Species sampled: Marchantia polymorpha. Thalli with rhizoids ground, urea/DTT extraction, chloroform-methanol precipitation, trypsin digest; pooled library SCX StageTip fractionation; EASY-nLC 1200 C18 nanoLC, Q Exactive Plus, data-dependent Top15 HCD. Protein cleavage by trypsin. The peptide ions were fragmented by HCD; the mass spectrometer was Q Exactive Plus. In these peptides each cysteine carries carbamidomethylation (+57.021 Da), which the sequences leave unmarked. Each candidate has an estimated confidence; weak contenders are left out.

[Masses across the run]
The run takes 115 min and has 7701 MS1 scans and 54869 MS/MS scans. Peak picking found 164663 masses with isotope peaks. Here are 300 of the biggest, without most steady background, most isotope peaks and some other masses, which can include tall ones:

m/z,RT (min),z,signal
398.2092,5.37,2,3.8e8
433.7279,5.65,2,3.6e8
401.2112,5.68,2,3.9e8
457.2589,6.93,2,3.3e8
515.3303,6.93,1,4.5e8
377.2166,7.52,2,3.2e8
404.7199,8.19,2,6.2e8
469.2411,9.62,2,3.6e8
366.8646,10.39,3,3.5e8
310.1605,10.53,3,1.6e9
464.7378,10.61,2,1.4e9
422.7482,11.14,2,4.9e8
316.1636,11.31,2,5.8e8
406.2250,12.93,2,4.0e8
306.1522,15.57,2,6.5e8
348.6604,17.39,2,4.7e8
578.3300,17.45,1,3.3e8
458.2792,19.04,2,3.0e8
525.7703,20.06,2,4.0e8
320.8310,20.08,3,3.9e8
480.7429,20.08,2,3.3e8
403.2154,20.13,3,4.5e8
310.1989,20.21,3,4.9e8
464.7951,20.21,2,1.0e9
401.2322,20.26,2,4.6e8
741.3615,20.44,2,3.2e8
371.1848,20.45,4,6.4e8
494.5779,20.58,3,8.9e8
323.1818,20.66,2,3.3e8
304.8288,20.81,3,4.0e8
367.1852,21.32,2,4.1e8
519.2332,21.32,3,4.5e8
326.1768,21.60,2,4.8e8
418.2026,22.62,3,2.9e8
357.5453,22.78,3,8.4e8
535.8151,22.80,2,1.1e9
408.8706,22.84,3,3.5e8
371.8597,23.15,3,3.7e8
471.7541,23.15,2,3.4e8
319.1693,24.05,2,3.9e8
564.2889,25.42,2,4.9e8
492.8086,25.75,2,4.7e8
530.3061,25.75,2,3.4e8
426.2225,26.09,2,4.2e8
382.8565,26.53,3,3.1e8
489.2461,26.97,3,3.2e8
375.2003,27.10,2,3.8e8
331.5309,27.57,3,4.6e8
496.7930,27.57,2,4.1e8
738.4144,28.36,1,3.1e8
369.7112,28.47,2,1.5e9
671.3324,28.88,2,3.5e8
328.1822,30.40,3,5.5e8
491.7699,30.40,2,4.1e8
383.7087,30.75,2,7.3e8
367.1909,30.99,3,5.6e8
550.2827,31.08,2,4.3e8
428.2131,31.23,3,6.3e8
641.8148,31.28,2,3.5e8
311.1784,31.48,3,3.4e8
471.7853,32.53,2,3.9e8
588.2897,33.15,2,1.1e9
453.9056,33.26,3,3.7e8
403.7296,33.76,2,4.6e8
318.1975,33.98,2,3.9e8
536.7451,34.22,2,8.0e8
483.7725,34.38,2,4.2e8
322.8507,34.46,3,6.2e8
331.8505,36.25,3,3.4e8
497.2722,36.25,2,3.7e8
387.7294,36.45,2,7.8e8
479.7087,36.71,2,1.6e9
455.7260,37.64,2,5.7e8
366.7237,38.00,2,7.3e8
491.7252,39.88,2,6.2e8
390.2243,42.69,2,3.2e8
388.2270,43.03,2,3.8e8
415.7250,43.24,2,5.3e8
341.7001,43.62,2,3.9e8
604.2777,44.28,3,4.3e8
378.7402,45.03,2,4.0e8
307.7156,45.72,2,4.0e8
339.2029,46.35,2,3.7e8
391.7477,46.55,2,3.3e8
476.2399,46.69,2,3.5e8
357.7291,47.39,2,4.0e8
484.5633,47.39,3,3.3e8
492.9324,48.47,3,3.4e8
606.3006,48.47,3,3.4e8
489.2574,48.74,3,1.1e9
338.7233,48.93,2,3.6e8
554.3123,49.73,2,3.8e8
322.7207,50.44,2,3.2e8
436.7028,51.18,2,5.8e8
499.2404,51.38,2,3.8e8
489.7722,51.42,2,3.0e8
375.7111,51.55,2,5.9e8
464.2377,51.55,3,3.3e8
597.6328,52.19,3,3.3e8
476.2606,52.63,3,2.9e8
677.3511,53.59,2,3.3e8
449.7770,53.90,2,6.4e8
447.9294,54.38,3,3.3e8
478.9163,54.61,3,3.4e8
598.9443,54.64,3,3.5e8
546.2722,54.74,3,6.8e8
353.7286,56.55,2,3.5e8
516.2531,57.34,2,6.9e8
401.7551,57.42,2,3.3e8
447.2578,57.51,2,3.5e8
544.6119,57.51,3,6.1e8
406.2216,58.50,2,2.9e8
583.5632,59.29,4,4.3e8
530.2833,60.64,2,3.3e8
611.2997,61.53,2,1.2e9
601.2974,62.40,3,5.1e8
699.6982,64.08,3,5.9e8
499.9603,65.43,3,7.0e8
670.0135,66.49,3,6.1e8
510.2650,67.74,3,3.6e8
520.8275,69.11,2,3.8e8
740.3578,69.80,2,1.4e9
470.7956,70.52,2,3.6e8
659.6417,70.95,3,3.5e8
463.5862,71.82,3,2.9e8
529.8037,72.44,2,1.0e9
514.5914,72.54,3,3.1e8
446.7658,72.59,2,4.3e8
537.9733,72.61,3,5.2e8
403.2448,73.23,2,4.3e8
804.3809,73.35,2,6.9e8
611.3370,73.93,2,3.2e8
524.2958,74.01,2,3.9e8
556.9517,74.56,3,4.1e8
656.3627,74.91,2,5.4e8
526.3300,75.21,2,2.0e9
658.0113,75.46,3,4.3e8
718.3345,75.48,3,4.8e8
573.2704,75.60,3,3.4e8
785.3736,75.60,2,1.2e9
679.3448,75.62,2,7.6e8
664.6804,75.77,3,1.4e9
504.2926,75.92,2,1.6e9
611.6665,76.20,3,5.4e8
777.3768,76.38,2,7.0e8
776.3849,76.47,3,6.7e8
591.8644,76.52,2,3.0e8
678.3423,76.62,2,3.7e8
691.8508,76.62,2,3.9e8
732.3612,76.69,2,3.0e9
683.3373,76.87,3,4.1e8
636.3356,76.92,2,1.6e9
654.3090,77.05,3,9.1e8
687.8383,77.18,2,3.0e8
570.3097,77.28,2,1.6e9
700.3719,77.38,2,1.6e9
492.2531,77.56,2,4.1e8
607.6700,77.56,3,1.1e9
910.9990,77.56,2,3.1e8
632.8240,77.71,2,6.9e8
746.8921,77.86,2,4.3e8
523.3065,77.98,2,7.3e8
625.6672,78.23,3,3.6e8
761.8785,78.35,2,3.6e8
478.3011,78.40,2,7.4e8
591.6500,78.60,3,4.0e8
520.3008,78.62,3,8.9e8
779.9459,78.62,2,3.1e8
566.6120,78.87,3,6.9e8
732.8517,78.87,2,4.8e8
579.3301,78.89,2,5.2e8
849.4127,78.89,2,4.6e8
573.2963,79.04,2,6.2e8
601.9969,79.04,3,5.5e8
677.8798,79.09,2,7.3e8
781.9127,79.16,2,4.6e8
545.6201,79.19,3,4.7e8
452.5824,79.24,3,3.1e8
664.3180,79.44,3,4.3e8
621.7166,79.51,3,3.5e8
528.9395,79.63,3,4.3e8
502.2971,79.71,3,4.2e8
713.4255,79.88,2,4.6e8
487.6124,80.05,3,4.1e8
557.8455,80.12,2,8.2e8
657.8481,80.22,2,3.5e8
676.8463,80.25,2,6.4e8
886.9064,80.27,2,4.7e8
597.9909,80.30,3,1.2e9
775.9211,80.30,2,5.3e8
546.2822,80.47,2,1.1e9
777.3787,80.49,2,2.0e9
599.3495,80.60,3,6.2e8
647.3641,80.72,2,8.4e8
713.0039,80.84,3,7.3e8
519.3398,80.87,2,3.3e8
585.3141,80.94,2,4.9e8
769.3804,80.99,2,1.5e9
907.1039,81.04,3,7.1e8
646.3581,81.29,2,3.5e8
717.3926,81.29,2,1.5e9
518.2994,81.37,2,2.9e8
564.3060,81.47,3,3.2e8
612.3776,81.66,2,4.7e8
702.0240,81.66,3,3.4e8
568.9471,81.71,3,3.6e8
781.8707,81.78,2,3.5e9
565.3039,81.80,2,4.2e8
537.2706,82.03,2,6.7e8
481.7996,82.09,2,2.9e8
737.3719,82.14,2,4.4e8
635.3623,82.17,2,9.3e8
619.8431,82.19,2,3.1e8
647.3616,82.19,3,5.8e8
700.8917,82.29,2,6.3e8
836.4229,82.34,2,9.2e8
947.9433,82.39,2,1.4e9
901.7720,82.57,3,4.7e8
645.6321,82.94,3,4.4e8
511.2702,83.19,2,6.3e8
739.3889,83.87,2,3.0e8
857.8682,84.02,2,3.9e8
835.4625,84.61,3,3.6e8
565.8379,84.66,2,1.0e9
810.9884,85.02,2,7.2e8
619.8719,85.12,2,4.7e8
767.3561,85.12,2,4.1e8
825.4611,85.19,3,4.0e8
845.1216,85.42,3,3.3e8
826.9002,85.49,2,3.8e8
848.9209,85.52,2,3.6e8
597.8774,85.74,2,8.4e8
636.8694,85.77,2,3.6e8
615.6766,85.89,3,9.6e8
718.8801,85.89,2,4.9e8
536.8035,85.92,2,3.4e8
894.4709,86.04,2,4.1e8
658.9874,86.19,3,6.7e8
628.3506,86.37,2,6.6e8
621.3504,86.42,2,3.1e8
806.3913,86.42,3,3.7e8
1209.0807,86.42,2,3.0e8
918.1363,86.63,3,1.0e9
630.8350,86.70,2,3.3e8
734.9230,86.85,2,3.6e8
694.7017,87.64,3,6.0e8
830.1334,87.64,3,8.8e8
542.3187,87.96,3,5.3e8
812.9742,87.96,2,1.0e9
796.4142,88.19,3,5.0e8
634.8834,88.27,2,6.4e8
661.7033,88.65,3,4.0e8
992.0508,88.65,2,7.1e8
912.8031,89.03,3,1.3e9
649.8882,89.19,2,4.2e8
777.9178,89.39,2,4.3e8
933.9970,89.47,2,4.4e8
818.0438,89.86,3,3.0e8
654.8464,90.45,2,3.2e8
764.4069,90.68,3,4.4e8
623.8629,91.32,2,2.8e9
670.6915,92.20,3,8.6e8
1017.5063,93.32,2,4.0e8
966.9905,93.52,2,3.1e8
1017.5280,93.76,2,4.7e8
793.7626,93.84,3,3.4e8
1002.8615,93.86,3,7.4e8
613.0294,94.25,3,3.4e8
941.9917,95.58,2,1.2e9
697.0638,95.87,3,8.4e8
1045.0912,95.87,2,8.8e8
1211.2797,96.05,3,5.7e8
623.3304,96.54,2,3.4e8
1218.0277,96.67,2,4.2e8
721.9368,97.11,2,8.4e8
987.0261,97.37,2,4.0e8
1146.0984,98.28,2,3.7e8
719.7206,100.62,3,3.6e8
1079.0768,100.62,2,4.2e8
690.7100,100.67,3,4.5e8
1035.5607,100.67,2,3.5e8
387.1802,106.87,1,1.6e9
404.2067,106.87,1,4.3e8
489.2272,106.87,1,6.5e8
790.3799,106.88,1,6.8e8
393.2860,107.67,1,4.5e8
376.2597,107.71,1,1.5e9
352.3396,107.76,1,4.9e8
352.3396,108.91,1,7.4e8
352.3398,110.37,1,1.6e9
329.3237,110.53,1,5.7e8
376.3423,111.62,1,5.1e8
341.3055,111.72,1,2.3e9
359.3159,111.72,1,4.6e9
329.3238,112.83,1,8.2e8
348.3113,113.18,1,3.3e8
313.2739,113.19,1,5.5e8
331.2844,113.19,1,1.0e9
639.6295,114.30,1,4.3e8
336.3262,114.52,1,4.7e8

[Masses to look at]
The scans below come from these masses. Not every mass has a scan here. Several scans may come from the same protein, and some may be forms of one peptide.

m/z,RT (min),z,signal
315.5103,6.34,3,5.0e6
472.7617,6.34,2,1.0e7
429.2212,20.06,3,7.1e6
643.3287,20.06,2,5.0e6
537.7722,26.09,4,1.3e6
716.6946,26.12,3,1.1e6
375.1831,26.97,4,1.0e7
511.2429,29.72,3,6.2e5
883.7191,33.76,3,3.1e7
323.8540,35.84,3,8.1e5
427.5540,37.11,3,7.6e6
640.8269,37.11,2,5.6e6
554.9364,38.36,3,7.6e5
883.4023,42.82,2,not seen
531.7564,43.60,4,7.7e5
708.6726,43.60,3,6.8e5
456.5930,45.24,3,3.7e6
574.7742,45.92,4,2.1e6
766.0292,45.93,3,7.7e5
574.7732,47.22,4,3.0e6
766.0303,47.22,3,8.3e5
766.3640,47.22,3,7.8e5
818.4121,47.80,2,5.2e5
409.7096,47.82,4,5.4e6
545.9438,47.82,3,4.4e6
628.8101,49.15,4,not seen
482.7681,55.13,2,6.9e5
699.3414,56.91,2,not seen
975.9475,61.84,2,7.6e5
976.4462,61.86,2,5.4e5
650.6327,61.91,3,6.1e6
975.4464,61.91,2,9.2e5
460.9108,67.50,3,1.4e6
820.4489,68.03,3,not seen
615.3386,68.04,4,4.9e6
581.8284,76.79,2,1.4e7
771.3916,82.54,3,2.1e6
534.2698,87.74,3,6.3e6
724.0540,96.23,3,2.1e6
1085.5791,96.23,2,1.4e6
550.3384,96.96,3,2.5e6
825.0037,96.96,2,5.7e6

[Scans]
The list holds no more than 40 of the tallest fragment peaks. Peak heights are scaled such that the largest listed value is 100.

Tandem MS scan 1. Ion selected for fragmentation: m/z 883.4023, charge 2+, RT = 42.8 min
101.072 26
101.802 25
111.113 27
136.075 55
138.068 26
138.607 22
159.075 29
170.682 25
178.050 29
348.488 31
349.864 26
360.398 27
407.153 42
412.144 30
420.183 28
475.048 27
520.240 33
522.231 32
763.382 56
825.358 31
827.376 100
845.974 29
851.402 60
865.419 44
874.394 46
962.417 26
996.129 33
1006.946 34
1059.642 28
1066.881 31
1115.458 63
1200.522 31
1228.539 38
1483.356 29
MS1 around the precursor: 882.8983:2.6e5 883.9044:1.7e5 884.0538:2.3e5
Candidates: not identified

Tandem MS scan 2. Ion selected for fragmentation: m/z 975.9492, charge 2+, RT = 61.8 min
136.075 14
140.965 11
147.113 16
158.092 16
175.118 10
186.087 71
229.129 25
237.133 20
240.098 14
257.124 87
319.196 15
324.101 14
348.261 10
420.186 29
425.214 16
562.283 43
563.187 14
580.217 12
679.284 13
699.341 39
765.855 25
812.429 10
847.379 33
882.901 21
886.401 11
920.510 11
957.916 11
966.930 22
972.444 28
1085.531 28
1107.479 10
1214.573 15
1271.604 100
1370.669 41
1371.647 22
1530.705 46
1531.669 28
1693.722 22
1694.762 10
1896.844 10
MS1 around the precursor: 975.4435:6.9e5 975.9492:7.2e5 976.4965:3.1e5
Candidates:
1) NAAYCVGELCLHGGETAK picked at isotope +1 - very high
Identified fragments: 147.113 y1, 319.196 y3, 562.283 y6, 699.341 y7, 812.429 y8, 972.444 y9, 1085.531 y10, 1214.573 y11, 1271.604 y12, 1370.669 y13, 1530.705 y14, 765.855 y14²⁺, 847.379 y15²⁺, 882.901 y16²⁺, 186.087 b2, 257.124 b3, 420.186 b4, 580.217 b5, 679.284 b6, 240.098 b3-NH3, 563.187 b5-NH3, 158.092 a2, 229.129 a3, 966.930 prec-NH3²⁺, 324.101 int. YC, 136.075 immonium Y

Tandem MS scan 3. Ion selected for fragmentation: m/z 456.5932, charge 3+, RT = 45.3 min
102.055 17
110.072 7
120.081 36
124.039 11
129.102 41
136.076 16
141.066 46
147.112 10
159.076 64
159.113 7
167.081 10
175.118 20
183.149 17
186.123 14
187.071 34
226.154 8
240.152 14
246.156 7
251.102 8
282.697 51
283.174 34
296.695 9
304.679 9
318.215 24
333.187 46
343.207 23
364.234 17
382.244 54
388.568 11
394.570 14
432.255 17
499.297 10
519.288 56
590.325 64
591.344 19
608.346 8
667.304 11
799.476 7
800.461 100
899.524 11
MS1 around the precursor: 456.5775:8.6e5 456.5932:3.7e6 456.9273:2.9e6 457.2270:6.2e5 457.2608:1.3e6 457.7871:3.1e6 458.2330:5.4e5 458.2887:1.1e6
Candidates:
1) GEPGKVPIASVTGR - very high
Identified fragments: 175.118 y1, 333.187 y3, 432.255 y4, 519.288 y5, 590.325 y6, 800.461 y8, 899.524 y9, 394.570 y12³⁺, 187.071 b2, 159.076 a2, 186.123 int. GK, 283.174 int. PGK, 382.244 int. PGKV, 102.055 immonium E

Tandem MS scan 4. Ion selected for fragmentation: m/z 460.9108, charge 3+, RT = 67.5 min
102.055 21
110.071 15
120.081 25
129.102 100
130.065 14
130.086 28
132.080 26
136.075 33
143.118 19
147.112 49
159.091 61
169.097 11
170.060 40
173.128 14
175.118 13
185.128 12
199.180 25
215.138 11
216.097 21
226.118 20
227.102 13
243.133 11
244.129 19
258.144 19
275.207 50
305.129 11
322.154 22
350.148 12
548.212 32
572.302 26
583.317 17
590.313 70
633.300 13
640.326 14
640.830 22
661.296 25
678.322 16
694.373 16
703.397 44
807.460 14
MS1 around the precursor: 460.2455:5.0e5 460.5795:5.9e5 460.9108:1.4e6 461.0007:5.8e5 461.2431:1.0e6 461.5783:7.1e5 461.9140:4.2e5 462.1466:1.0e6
Candidates:
1) WYTNILEADKK - very high
Identified fragments: 147.112 y1, 275.207 y2, 590.313 y5, 703.397 y6, 350.148 b2, 678.322 b5, 129.102 y1-H2O, 130.086 y1-NH3, 572.302 y5-H2O, 548.212 b4-NH3, 661.296 b5-NH3, 322.154 a2, 215.138 int. LE-CO, 216.097 int. TN, 243.133 int. LE, 244.129 int. DK, 102.055 immonium E, 136.075 immonium Y, 159.091 immonium W

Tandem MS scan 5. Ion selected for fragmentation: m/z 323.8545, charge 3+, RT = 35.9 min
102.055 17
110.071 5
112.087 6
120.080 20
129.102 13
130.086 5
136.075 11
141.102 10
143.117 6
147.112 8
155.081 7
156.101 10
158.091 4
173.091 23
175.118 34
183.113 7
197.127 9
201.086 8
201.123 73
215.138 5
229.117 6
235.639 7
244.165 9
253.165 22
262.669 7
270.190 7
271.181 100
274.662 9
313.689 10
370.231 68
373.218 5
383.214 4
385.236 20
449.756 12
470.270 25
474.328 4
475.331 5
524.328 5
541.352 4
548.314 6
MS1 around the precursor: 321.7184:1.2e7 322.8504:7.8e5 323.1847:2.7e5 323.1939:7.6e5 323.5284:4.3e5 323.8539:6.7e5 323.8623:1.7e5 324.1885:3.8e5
Candidates:
1) AEIDPLRR - moderate
Identified fragments: 175.118 y1, 541.352 y4, 271.181 y4²⁺, 385.236 y6²⁺, 449.756 y7²⁺, 201.086 b2, 158.091 y1-NH3, 524.328 y4-NH3, 262.669 y4-NH3²⁺, 173.091 a2, 102.055 immonium E, 112.087 immonium R-NH3

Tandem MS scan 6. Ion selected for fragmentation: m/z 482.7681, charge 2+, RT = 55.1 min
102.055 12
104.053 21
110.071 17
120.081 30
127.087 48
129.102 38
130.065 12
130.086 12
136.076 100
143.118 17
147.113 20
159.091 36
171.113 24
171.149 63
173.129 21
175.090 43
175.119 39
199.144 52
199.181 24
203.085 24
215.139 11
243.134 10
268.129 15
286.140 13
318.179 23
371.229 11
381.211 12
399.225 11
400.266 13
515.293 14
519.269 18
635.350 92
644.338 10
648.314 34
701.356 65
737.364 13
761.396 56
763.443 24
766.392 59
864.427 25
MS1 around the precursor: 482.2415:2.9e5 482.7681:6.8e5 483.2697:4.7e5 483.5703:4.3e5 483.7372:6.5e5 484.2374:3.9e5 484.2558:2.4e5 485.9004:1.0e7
Candidates:
1) VVMPTYVR - high
Identified fragments: 175.119 y1, 635.350 y5, 318.179 y5²⁺, 766.392 y6, 199.144 b2, 171.149 a2, 104.053 immonium M, 136.076 immonium Y

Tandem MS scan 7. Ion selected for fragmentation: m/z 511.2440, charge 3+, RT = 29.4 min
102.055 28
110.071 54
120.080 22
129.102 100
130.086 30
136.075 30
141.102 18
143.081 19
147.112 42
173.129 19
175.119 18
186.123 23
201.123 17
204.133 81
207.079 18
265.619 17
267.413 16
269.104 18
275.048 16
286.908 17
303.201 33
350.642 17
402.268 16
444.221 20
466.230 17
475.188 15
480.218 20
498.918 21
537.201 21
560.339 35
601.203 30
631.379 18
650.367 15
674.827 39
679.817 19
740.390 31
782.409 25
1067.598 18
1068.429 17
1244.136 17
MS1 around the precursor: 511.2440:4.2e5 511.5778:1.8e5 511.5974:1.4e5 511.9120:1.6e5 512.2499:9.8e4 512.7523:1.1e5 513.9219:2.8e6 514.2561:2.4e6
Candidates: none found

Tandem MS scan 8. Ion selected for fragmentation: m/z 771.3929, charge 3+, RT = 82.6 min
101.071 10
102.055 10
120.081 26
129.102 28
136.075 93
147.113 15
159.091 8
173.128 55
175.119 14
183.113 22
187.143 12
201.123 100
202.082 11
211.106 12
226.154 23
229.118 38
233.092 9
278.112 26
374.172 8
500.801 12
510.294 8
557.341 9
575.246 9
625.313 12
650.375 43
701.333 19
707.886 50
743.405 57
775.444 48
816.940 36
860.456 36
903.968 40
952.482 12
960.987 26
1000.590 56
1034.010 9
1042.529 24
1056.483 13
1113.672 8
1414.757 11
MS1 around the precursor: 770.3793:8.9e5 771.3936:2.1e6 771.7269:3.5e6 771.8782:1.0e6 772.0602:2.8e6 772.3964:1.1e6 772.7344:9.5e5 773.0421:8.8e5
Candidates:
1) EVYNSSFAN(deam)GELPKPGLVFSR - very high
Identified fragments: 175.119 y1, 775.444 y7, 1000.590 y9, 500.801 y9²⁺, 1113.672 y10, 557.341 y10²⁺, 650.375 y12²⁺, 1414.757 y13, 707.886 y13²⁺, 743.405 y14²⁺, 816.940 y15²⁺, 860.456 y16²⁺, 903.968 y17²⁺, 960.987 y18²⁺, 1042.529 y19²⁺, 229.118 b2, 952.482 b18²⁺, 1034.010 y19-NH3²⁺, 211.106 b2-H2O, 374.172 b3-H2O, 575.246 b5-H2O, 102.055 a1, 201.123 a2, 202.082 int. NS, 226.154 int. PK, 278.112 int. YN, 120.081 immonium F, 136.075 immonium Y

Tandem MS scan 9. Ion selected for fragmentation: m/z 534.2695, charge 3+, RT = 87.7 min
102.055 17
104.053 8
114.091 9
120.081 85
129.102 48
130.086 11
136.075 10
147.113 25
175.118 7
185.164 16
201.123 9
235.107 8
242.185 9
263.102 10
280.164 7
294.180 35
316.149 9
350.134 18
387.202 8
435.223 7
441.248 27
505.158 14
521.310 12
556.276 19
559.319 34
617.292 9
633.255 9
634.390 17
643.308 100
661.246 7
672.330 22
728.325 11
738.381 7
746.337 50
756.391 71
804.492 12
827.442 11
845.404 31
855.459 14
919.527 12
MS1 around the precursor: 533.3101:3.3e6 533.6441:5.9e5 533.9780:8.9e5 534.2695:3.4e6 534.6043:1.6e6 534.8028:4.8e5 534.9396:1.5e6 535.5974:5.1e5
Candidates:
1) LKMDEEVLSDFFK - very high
Identified fragments: 147.113 y1, 294.180 y2, 441.248 y3, 556.276 y4, 643.308 y5, 756.391 y6, 855.459 y7, 242.185 b2, 617.292 b5, 746.337 b6, 845.404 b7, 129.102 y1-H2O, 130.086 y1-NH3, 738.381 y6-H2O, 728.325 b6-H2O, 201.123 int. LS, 316.149 int. LSD, 350.134 int. SDF, 505.158 int. MDEE, 102.055 immonium E, 104.053 immonium M, 120.081 immonium F
Probably mixed in: FDGILGLGFK, charge 2, m/z 533.80; its peaks: 263.102 b2, 521.310 y5, 634.390 y6, 804.492 y8, 919.527 y9

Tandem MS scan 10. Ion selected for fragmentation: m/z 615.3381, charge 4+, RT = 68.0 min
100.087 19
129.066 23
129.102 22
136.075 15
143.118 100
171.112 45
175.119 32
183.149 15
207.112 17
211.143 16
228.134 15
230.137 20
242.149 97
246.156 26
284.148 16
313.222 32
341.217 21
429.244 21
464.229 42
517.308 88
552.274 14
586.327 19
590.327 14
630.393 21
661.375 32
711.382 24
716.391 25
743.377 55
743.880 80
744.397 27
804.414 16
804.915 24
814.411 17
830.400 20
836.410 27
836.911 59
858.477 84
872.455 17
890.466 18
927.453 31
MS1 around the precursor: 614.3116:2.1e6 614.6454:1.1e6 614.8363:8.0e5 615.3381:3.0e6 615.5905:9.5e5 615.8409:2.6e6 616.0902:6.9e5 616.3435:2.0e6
Candidates:
1) KSSQLGPN(deam)GKPLIPLPSGEQPGQK - low
Identified fragments: 429.244 y4, 830.400 y8, 927.453 y9, 464.229 y9²⁺, 661.375 b13²⁺, 858.477 b17²⁺, 129.102 y1-H2O, 207.112 b4-H2O²⁺

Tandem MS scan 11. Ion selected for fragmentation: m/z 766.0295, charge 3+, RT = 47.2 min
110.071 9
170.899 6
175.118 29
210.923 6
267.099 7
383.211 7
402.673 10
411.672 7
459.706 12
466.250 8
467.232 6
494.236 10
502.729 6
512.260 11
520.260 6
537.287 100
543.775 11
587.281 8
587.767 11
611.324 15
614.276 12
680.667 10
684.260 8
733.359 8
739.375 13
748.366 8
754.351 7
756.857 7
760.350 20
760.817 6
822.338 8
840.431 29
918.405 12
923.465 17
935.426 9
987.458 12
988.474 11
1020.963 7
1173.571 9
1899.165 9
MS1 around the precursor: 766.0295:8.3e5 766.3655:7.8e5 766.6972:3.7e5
Candidates:
1) QQHNDAQLSTSVM(ox)TQVEHAR - very high
Identified fragments: 175.118 y1, 383.211 y3, 512.260 y4, 611.324 y5, 739.375 y6, 840.431 y7, 987.458 y8, 494.236 y8²⁺, 543.775 y9²⁺, 1173.571 y10, 587.281 y10²⁺, 822.338 b7, 411.672 b7²⁺, 935.426 b8, 923.465 y8-CH4SO, 402.673 b7-H2O²⁺, 918.405 b8-NH3, 459.706 b8-NH3²⁺, 502.729 b9-H2O²⁺, 760.350 prec-NH3³⁺, 110.071 immonium H

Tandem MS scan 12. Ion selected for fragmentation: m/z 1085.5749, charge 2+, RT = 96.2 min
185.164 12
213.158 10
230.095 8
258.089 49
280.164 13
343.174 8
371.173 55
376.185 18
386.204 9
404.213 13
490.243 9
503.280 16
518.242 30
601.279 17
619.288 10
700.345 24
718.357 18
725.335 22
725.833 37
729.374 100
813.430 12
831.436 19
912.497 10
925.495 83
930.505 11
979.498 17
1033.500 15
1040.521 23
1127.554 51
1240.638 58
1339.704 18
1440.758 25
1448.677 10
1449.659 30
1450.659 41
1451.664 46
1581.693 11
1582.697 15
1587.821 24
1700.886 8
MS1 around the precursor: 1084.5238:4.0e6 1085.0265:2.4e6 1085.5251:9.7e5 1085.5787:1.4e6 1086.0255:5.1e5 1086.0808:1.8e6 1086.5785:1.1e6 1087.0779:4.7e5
Candidates:
1) VLPCIFTVLSDPVPEVQEK - very high
Identified fragments: 404.213 y3, 503.280 y4, 729.374 y6, 925.495 y8, 1040.521 y9, 1127.554 y10, 1240.638 y11, 1339.704 y12, 1440.758 y13, 1587.821 y14, 979.498 y17²⁺, 213.158 b2, 831.436 b7, 930.505 b8, 386.204 y3-H2O, 813.430 b7-H2O, 912.497 b8-H2O, 185.164 a2, 230.095 int. PC-CO, 258.089 int. PC, 371.173 int. LPC, 518.242 int. PCIF, 619.288 int. PCIFT, 718.357 int. PCIFTV

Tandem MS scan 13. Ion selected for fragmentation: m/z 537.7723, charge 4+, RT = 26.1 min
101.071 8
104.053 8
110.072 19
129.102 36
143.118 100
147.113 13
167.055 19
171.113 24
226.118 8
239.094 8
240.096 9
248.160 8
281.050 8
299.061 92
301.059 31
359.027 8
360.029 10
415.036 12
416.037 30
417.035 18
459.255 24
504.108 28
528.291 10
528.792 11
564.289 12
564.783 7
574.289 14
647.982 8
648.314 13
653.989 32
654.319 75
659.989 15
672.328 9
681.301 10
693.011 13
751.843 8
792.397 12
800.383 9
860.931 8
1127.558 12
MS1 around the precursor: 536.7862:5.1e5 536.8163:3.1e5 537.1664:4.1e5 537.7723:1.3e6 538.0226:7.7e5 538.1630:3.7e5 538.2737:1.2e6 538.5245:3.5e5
Candidates:
1) AVQEHEAQKPQSELNPNTK - high
Identified fragments: 147.113 y1, 248.160 y2, 459.255 y4, 1127.558 y10, 564.289 y10²⁺, 792.397 y14²⁺, 860.931 y15²⁺, 574.289 y15³⁺, 659.989 y17³⁺, 693.011 y18³⁺, 171.113 b2, 129.102 y1-H2O, 143.118 a2, 101.071 immonium Q, 110.072 immonium H

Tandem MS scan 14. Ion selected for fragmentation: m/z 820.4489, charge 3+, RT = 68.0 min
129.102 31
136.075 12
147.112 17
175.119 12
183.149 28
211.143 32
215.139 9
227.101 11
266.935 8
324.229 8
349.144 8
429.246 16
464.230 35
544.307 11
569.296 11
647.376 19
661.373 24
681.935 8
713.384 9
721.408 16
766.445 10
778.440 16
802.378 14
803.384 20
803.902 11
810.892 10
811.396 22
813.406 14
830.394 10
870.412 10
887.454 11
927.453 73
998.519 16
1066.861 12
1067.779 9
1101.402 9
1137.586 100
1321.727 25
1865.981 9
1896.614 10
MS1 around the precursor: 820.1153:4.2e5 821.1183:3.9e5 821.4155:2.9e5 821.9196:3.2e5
Candidates:
1) KSSQLGPN(deam)GKPLIPLPSGEQPGQK picked at isotope +1 - high
Identified fragments: 147.112 y1, 429.246 y4, 830.394 y8, 927.453 y9, 464.230 y9²⁺, 1137.586 y11, 569.296 y11²⁺, 544.307 b5, 813.406 b8, 998.519 b10, 1321.727 b13, 661.373 b13²⁺, 766.445 b15²⁺, 129.102 y1-H2O, 183.149 int. PL-CO, 211.143 int. PL, 324.229 int. PLI

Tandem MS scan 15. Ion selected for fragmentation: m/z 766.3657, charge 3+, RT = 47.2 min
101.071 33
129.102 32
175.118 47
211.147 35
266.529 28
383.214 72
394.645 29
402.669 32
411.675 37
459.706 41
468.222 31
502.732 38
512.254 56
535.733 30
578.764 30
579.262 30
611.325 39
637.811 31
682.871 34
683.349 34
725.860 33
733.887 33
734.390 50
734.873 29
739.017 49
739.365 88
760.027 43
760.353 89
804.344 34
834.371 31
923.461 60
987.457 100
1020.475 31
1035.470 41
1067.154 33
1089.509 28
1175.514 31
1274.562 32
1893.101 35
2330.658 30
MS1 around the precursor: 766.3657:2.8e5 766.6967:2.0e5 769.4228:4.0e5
Candidates:
1) QQHNDAQLSTSVM(ox)TQVEHAR picked at isotope +1 - high
Identified fragments: 175.118 y1, 383.214 y3, 512.254 y4, 611.325 y5, 987.457 y8, 637.811 y11²⁺, 1020.475 y18²⁺, 411.675 b7²⁺, 468.222 b8²⁺, 923.461 y8-CH4SO, 578.764 y10-NH3²⁺, 804.344 b7-H2O, 402.669 b7-H2O²⁺, 459.706 b8-NH3²⁺, 502.732 b9-H2O²⁺, 834.371 b15-H2O²⁺, 101.071 a1, 760.027 prec-H2O³⁺, 760.353 prec-NH3³⁺, 579.262 y10-NH3²⁺+i

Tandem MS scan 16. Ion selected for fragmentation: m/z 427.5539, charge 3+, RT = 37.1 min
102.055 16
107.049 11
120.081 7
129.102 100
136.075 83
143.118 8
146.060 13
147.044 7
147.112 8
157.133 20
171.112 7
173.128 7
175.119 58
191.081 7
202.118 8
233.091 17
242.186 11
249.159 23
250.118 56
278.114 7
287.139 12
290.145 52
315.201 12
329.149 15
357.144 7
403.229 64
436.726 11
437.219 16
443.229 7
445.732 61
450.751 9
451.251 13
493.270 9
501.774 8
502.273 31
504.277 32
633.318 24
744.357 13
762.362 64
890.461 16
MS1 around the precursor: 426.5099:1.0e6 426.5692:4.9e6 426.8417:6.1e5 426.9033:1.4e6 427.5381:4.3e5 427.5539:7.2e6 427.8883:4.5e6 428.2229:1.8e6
Candidates:
1) NYIKEETLDR - very high
Identified fragments: 175.119 y1, 290.145 y2, 403.229 y3, 202.118 y3²⁺, 504.277 y4, 633.318 y5, 762.362 y6, 890.461 y7, 445.732 y7²⁺, 502.273 y8²⁺, 278.114 b2, 744.357 y6-H2O, 436.726 y7-H2O²⁺, 437.219 y7-NH3²⁺, 493.270 y8-H2O²⁺, 250.118 a2, 242.186 int. IK, 102.055 immonium E, 136.075 immonium Y

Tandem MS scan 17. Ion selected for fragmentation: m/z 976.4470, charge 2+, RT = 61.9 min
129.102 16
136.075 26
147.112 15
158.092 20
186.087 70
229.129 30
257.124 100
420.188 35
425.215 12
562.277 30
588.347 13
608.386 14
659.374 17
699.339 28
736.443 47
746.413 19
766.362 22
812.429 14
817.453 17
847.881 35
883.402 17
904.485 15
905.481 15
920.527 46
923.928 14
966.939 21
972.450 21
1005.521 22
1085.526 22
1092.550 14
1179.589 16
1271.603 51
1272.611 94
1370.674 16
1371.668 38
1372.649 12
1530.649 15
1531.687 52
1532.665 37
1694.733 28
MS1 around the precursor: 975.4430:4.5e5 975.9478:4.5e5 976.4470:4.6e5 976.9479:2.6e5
Candidates:
1) NAAYCVGELCLHGGETAK picked at isotope +2 - very high
Identified fragments: 147.112 y1, 562.277 y6, 699.339 y7, 812.429 y8, 972.450 y9, 1085.526 y10, 1271.603 y12, 1370.674 y13, 186.087 b2, 257.124 b3, 420.188 b4, 129.102 y1-H2O, 158.092 a2, 229.129 a3, 966.939 prec-NH3²⁺, 136.075 immonium Y, 1272.611 y12+i, 1371.668 y13+i

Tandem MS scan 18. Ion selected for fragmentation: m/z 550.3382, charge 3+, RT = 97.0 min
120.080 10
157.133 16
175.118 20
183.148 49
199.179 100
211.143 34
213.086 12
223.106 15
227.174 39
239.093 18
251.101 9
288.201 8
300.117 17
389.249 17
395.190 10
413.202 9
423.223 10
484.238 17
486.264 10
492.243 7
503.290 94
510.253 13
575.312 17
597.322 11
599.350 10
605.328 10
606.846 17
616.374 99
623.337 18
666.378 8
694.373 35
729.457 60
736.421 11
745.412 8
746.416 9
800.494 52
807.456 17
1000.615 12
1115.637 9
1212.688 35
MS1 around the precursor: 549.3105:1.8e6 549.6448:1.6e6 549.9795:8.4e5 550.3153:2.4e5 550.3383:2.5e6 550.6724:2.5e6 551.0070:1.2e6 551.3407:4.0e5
Candidates:
1) LLPLPDSLAIINTIR - very high
Identified fragments: 175.118 y1, 288.201 y2, 389.249 y3, 503.290 y4, 616.374 y5, 729.457 y6, 800.494 y7, 1000.615 y9, 1115.637 y10, 1212.688 y11, 606.846 y11²⁺, 227.174 b2, 736.421 b7, 486.264 y4-NH3, 599.350 y5-NH3, 199.179 a2, 183.148 int. LP-CO, 211.143 int. LP, 213.086 int. PD, 300.117 int. PDS, 413.202 int. LPDS, 423.223 int. PLPD, 484.238 int. PDSLA, 510.253 int. PLPDS, 597.322 int. PDSLAI, 623.337 int. PLPDSL

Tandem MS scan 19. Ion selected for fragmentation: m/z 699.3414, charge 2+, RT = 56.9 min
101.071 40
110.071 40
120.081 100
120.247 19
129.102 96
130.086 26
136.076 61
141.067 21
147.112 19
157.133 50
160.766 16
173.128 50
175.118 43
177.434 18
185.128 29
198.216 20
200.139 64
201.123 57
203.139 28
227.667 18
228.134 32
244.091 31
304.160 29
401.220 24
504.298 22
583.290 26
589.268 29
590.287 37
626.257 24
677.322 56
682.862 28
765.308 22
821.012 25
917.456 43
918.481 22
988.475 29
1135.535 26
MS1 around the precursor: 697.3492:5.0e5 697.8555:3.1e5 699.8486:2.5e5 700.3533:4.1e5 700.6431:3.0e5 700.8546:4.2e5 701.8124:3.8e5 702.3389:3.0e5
Candidates: unassigned

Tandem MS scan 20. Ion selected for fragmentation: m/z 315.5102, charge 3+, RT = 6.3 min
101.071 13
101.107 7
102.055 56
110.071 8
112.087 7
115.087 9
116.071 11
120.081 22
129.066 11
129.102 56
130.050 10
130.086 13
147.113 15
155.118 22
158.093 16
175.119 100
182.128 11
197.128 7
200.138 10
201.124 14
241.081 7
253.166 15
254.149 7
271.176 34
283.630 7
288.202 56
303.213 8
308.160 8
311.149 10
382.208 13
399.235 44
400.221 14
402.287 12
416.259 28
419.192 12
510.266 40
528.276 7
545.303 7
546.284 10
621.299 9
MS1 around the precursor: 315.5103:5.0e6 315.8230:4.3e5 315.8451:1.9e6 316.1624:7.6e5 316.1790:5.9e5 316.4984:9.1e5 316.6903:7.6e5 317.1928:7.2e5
Candidates:
1) KAAEEQIR - very high
Identified fragments: 175.119 y1, 288.202 y2, 416.259 y3, 545.303 y4, 200.138 b2, 271.176 b3, 400.221 b4, 158.093 y1-NH3, 399.235 y3-NH3, 528.276 y4-NH3, 182.128 b2-H2O, 253.166 b3-H2O, 254.149 b3-NH3, 382.208 b4-H2O, 101.107 a1, 101.071 immonium Q, 102.055 immonium E, 112.087 immonium R-NH3

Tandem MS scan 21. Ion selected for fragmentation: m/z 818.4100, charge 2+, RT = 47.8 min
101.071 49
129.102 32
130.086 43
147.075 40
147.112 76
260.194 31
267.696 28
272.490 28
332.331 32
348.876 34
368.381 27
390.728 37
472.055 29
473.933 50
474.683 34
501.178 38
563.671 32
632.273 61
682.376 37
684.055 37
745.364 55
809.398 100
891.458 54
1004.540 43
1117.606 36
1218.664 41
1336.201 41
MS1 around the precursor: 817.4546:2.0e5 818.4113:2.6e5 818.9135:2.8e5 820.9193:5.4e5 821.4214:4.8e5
Candidates:
1) ECQTLIEHHDLIK - high
Identified fragments: 147.112 y1, 260.194 y2, 891.458 y7, 1004.540 y8, 1117.606 y9, 1218.664 y10, 632.273 b5, 745.364 b6, 129.102 y1-H2O, 130.086 y1-NH3, 501.178 b4-H2O, 809.398 prec-H2O²⁺, 101.071 immonium Q

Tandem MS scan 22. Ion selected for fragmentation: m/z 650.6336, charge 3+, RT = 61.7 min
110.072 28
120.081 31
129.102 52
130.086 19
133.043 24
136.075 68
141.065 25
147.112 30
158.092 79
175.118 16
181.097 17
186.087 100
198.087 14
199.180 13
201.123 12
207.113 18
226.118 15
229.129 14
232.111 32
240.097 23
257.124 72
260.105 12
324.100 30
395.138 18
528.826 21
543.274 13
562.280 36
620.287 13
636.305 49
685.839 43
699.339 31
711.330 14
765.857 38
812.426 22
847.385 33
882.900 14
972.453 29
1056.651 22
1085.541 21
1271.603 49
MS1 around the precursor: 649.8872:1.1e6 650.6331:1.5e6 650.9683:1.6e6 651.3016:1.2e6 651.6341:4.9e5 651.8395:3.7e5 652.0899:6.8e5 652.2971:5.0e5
Candidates:
1) NAAYCVGELCLHGGETAK - very high
Identified fragments: 147.112 y1, 562.280 y6, 699.339 y7, 812.426 y8, 972.453 y9, 1085.541 y10, 543.274 y10²⁺, 1271.603 y12, 636.305 y12²⁺, 685.839 y13²⁺, 765.857 y14²⁺, 847.385 y15²⁺, 882.900 y16²⁺, 186.087 b2, 257.124 b3, 129.102 y1-H2O, 130.086 y1-NH3, 201.123 y2-NH3, 240.097 b3-NH3, 158.092 a2, 229.129 a3, 232.111 int. CV-CO, 260.105 int. CV, 324.100 int. YC, 395.138 int. AYC, 110.072 immonium H, 133.043 immonium C(cam), 136.075 immonium Y

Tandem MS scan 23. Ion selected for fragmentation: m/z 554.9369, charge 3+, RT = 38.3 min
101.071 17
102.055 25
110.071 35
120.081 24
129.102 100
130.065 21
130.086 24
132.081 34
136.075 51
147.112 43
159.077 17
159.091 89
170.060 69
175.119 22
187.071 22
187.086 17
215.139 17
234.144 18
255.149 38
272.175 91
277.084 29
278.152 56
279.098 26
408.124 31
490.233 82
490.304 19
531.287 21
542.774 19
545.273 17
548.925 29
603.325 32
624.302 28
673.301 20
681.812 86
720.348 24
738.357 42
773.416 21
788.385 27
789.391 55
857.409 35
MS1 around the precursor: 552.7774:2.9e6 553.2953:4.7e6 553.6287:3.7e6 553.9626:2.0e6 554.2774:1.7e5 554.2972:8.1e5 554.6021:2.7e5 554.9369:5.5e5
Candidates: unknown

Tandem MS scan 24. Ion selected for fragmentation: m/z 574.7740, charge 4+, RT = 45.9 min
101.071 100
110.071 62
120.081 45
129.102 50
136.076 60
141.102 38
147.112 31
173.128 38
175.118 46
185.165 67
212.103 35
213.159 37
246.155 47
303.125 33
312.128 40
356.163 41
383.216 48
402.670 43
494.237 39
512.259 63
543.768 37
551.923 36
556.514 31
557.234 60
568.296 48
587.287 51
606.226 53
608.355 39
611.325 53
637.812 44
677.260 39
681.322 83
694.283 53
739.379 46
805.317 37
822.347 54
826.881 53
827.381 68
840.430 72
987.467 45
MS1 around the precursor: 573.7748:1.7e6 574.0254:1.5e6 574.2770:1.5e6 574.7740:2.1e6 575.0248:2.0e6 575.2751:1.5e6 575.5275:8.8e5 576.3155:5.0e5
Same neutral mass as scan 11, in a different charge state. Recurring here: scan 11's y4, y5, y6, y7, y8, y8²⁺, y9²⁺ and y10²⁺.
Candidates:
1) QQHNDAQLSTSVM(ox)TQVEHAR - very high
Identified fragments: 175.118 y1, 246.155 y2, 383.216 y3, 512.259 y4, 611.325 y5, 739.379 y6, 840.430 y7, 987.467 y8, 494.237 y8²⁺, 543.768 y9²⁺, 587.287 y10²⁺, 637.812 y11²⁺, 681.322 y12²⁺, 312.128 b5²⁺, 694.283 b6, 822.347 b7, 606.226 b5-NH3, 303.125 b5-H2O²⁺, 677.260 b6-NH3, 805.317 b7-NH3, 402.670 b7-H2O²⁺, 101.071 a1, 110.071 immonium H

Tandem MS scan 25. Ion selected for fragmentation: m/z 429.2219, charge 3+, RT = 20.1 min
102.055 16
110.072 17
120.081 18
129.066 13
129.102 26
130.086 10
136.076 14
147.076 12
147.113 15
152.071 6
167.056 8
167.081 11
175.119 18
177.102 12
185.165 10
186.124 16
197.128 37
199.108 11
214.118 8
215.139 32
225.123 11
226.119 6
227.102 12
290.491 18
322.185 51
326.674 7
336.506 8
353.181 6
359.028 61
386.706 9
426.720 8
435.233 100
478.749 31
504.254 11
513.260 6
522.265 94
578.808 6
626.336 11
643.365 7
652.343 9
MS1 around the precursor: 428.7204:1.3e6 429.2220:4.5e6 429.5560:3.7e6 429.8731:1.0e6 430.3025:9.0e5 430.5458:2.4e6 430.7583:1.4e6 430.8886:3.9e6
Candidates:
1) ELSSPEPTNRR - very high
Identified fragments: 175.119 y1, 643.365 y5, 322.185 y5²⁺, 386.706 y6²⁺, 435.233 y7²⁺, 478.749 y8²⁺, 522.265 y9²⁺, 578.808 y10²⁺, 626.336 y5-NH3, 426.720 y7-NH3²⁺, 513.260 y9-H2O²⁺, 225.123 b2-H2O, 102.055 a1, 215.139 a2, 199.108 int. PT, 227.102 int. PE

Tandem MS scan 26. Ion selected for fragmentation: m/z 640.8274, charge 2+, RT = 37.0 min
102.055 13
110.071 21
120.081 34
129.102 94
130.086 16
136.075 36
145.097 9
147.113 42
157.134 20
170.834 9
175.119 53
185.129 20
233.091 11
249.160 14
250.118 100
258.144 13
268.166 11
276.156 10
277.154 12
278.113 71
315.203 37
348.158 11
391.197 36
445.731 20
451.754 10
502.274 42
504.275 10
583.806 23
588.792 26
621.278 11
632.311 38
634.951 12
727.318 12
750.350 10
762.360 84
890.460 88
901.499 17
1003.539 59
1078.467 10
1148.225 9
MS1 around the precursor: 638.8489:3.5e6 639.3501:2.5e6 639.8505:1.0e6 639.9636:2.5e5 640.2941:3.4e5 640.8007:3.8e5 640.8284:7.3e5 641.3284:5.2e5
Same neutral mass as scan 16, at another charge and at about the same time. The peaks in common include scan 16's b2, y1, y4, y6, y7, y7²⁺ and y8²⁺.
Candidates:
1) NYIKEETLDR - very high
Identified fragments: 175.119 y1, 504.275 y4, 762.360 y6, 890.460 y7, 445.731 y7²⁺, 1003.539 y8, 502.274 y8²⁺, 583.806 y9²⁺, 278.113 b2, 391.197 b3, 250.118 a2, 632.311 prec-NH3²⁺, 249.160 int. YI-CO, 258.144 int. KE, 277.154 int. YI, 102.055 immonium E, 136.075 immonium Y

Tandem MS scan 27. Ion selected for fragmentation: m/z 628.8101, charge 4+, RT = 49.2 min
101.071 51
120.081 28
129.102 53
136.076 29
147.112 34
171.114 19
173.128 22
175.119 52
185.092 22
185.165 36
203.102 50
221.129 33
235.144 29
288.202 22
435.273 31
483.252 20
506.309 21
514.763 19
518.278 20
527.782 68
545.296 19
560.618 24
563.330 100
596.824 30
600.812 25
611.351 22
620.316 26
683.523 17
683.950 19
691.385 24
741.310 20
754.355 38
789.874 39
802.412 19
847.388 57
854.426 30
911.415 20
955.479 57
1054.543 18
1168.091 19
Candidates:
1) VLENHVSEGRPSSDADQQGAFIR - high
Identified fragments: 175.119 y1, 288.202 y2, 435.273 y3, 506.309 y4, 563.330 y5, 691.385 y6, 754.355 b14²⁺, 789.874 b15²⁺, 847.388 b16²⁺, 911.415 b17²⁺, 802.412 y7-NH3, 600.812 b11-H2O²⁺, 185.165 a2, 101.071 immonium Q, 120.081 immonium F

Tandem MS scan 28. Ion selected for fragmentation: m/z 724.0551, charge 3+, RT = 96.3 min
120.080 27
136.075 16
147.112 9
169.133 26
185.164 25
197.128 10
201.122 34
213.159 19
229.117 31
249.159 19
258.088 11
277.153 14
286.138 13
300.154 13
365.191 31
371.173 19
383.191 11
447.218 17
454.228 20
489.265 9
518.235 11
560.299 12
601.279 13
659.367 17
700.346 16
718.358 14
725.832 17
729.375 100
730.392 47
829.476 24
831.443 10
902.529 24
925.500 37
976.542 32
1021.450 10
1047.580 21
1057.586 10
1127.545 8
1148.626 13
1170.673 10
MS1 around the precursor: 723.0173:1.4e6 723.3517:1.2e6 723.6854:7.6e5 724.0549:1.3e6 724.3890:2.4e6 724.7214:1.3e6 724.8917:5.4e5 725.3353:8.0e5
The same neutral mass as scan 12, at another charge and at about the same time. Recurring here: that scan's b2, b7, y6, y8 and y10.
Candidates:
1) VLPCIFTVLSDPVPEVQEK - high
Identified fragments: 147.112 y1, 729.375 y6, 365.191 y6²⁺, 925.500 y8, 1127.545 y10, 213.159 b2, 730.392 b6, 831.443 b7, 185.164 a2, 371.173 int. LPC, 454.228 int. PEVQ, 718.358 int. PCIFTV, 120.080 immonium F

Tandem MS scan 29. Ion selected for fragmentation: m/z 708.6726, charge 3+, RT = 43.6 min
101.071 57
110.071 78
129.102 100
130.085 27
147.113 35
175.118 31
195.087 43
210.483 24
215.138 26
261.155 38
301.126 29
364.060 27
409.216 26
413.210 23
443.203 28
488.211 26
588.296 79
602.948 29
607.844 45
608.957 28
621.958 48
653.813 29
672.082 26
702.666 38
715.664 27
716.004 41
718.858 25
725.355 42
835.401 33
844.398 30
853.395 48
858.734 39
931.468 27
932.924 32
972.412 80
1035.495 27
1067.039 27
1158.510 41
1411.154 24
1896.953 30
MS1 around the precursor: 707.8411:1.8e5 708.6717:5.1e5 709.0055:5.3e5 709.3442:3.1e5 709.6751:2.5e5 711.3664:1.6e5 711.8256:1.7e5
Candidates:
1) LEGHTDTVLSVSCHPTENK - very high
Identified fragments: 147.113 y1, 261.155 y2, 588.296 y5, 725.355 y6, 443.203 y7²⁺, 972.412 y8, 1158.510 y10, 844.398 y15²⁺, 608.957 y16³⁺, 853.395 b8, 129.102 y1-H2O, 130.085 y1-NH3, 932.924 y17-NH3²⁺, 835.401 b8-H2O, 1035.495 b10-H2O, 215.138 a2, 702.666 prec-H2O³⁺, 195.087 int. GH, 110.071 immonium H

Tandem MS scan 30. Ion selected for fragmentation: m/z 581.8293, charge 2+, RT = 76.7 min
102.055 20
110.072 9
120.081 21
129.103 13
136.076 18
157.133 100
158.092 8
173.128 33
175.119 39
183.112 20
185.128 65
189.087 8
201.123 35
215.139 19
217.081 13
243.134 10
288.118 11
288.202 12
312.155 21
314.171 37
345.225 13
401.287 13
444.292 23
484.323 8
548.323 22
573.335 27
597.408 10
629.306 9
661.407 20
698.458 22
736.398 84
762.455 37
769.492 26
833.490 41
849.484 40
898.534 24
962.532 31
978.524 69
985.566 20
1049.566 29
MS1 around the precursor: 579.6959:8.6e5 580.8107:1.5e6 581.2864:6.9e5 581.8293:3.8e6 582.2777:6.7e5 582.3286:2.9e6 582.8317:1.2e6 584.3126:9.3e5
Candidates:
1) LSEATLM(ox)LLR - very high
Identified fragments: 175.119 y1, 288.202 y2, 401.287 y3, 548.323 y4, 661.407 y5, 762.455 y6, 833.490 y7, 962.532 y8, 1049.566 y9, 201.123 b2, 158.092 y1-NH3, 484.323 y4-CH4SO, 597.408 y5-CH4SO, 698.458 y6-CH4SO, 769.492 y7-CH4SO, 898.534 y8-CH4SO, 985.566 y9-CH4SO, 183.112 b2-H2O, 312.155 b3-H2O, 173.128 a2, 288.118 int. SEA, 102.055 immonium E

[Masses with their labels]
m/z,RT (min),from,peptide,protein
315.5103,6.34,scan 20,KAAEEQIR,Importin N-terminal domain-containing protein (A0AAF6AKD4)
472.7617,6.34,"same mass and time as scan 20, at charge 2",KAAEEQIR,Importin N-terminal domain-containing protein (A0AAF6AKD4)
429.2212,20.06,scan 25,ELSSPEPTNRR,Importin N-terminal domain-containing protein (A0AAF6AKD4)
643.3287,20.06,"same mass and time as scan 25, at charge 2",ELSSPEPTNRR,Importin N-terminal domain-containing protein (A0AAF6AKD4)
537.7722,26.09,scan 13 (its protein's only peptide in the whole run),AVQEHEAQKPQSELNPNTK,Uncharacterized protein (A0AAF6BBR9) (rests on one peptide)
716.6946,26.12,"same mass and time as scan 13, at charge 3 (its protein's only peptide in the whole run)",AVQEHEAQKPQSELNPNTK,Uncharacterized protein (A0AAF6BBR9) (rests on one peptide)
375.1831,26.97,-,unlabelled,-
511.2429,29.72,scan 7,unlabelled,-
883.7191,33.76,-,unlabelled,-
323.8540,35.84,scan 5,AEIDPLRR (uncertain),"Autophagy-related protein 2 (A0AAF6BTG7), if the peptide is right"
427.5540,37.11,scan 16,NYIKEETLDR,Exocyst complex component Sec6 (A0AAF6AS71)
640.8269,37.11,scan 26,NYIKEETLDR,Exocyst complex component Sec6 (A0AAF6AS71)
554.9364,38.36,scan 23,unlabelled,-
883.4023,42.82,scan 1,unlabelled,-
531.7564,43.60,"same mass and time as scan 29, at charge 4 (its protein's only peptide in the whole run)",LEGHTDTVLSVSCHPTENK,WDR5-like beta-propeller domain-containing protein (A0A176WCZ5) (rests on one peptide)
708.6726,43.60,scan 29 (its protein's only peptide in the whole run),LEGHTDTVLSVSCHPTENK,WDR5-like beta-propeller domain-containing protein (A0A176WCZ5) (rests on one peptide)
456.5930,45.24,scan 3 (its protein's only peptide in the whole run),GEPGKVPIASVTGR,phosphoenolpyruvate carboxykinase (ATP) (A0A176WIR7) (rests on one peptide)
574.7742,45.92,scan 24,QQHNDAQLSTSVM(ox)TQVEHAR,Exocyst complex component Sec6 (A0AAF6AS71)
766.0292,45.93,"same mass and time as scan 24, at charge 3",QQHNDAQLSTSVM(ox)TQVEHAR,Exocyst complex component Sec6 (A0AAF6AS71)
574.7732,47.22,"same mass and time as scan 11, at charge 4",QQHNDAQLSTSVM(ox)TQVEHAR,Exocyst complex component Sec6 (A0AAF6AS71)
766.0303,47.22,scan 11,QQHNDAQLSTSVM(ox)TQVEHAR,Exocyst complex component Sec6 (A0AAF6AS71)
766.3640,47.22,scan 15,QQHNDAQLSTSVM(ox)TQVEHAR picked at isotope +1,Exocyst complex component Sec6 (A0AAF6AS71)
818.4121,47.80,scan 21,ECQTLIEHHDLIK,Exocyst complex component Sec6 (A0AAF6AS71)
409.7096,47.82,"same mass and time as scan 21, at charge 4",ECQTLIEHHDLIK,Exocyst complex component Sec6 (A0AAF6AS71)
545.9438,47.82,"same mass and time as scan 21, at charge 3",ECQTLIEHHDLIK,Exocyst complex component Sec6 (A0AAF6AS71)
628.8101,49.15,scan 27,VLENHVSEGRPSSDADQQGAFIR,Autophagy-related protein 2 (A0AAF6BTG7)
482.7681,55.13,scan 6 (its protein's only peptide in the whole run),VVMPTYVR,Uncharacterized protein (A0A176VR16) (rests on one peptide)
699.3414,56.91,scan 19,unlabelled,-
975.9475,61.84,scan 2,NAAYCVGELCLHGGETAK picked at isotope +1,Importin N-terminal domain-containing protein (A0AAF6AKD4)
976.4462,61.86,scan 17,NAAYCVGELCLHGGETAK picked at isotope +2,Importin N-terminal domain-containing protein (A0AAF6AKD4)
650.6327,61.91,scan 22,NAAYCVGELCLHGGETAK,Importin N-terminal domain-containing protein (A0AAF6AKD4)
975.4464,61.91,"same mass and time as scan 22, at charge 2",NAAYCVGELCLHGGETAK,Importin N-terminal domain-containing protein (A0AAF6AKD4)
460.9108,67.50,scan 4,WYTNILEADKK,Exocyst complex component Sec6 (A0AAF6AS71)
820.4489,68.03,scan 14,KSSQLGPN(deam)GKPLIPLPSGEQPGQK picked at isotope +1,Exocyst complex component Sec6 (A0AAF6AS71)
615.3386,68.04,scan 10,KSSQLGPN(deam)GKPLIPLPSGEQPGQK (only a guess),"Exocyst complex component Sec6 (A0AAF6AS71), if the peptide is right"
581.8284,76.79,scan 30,LSEATLM(ox)LLR,Importin N-terminal domain-containing protein (A0AAF6AKD4)
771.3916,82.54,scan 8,EVYNSSFAN(deam)GELPKPGLVFSR,Exocyst complex component Sec6 (A0AAF6AS71)
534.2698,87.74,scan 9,LKMDEEVLSDFFK,Exocyst complex component Sec6 (A0AAF6AS71)
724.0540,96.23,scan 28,VLPCIFTVLSDPVPEVQEK,Importin N-terminal domain-containing protein (A0AAF6AKD4)
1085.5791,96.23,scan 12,VLPCIFTVLSDPVPEVQEK,Importin N-terminal domain-containing protein (A0AAF6AKD4)
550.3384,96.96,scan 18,LLPLPDSLAIINTIR,Exocyst complex component Sec6 (A0AAF6AS71)
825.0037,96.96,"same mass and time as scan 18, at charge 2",LLPLPDSLAIINTIR,Exocyst complex component Sec6 (A0AAF6AS71)

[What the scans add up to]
- Scans 2, 12, 17, 20, 22, 25, 28 and 30: 5 peptides of Importin N-terminal domain-containing protein (Mp_1g01470, A0AAF6AKD4). These scans cover residues 20-27, 420-438, 768-777 and 878-906 of its 1053 residues.
- Scans 4, 8, 9, 11, 14, 15, 16, 18, 21, 24 and 26: 8 peptides of Exocyst complex component Sec6 (Mp_1g20220, A0AAF6AS71). These scans cover residues 21-35, 42-61, 90-102, 248-271, 421-431, 632-654 and 727-747 of its 763 residues. Scan 10 may belong here too.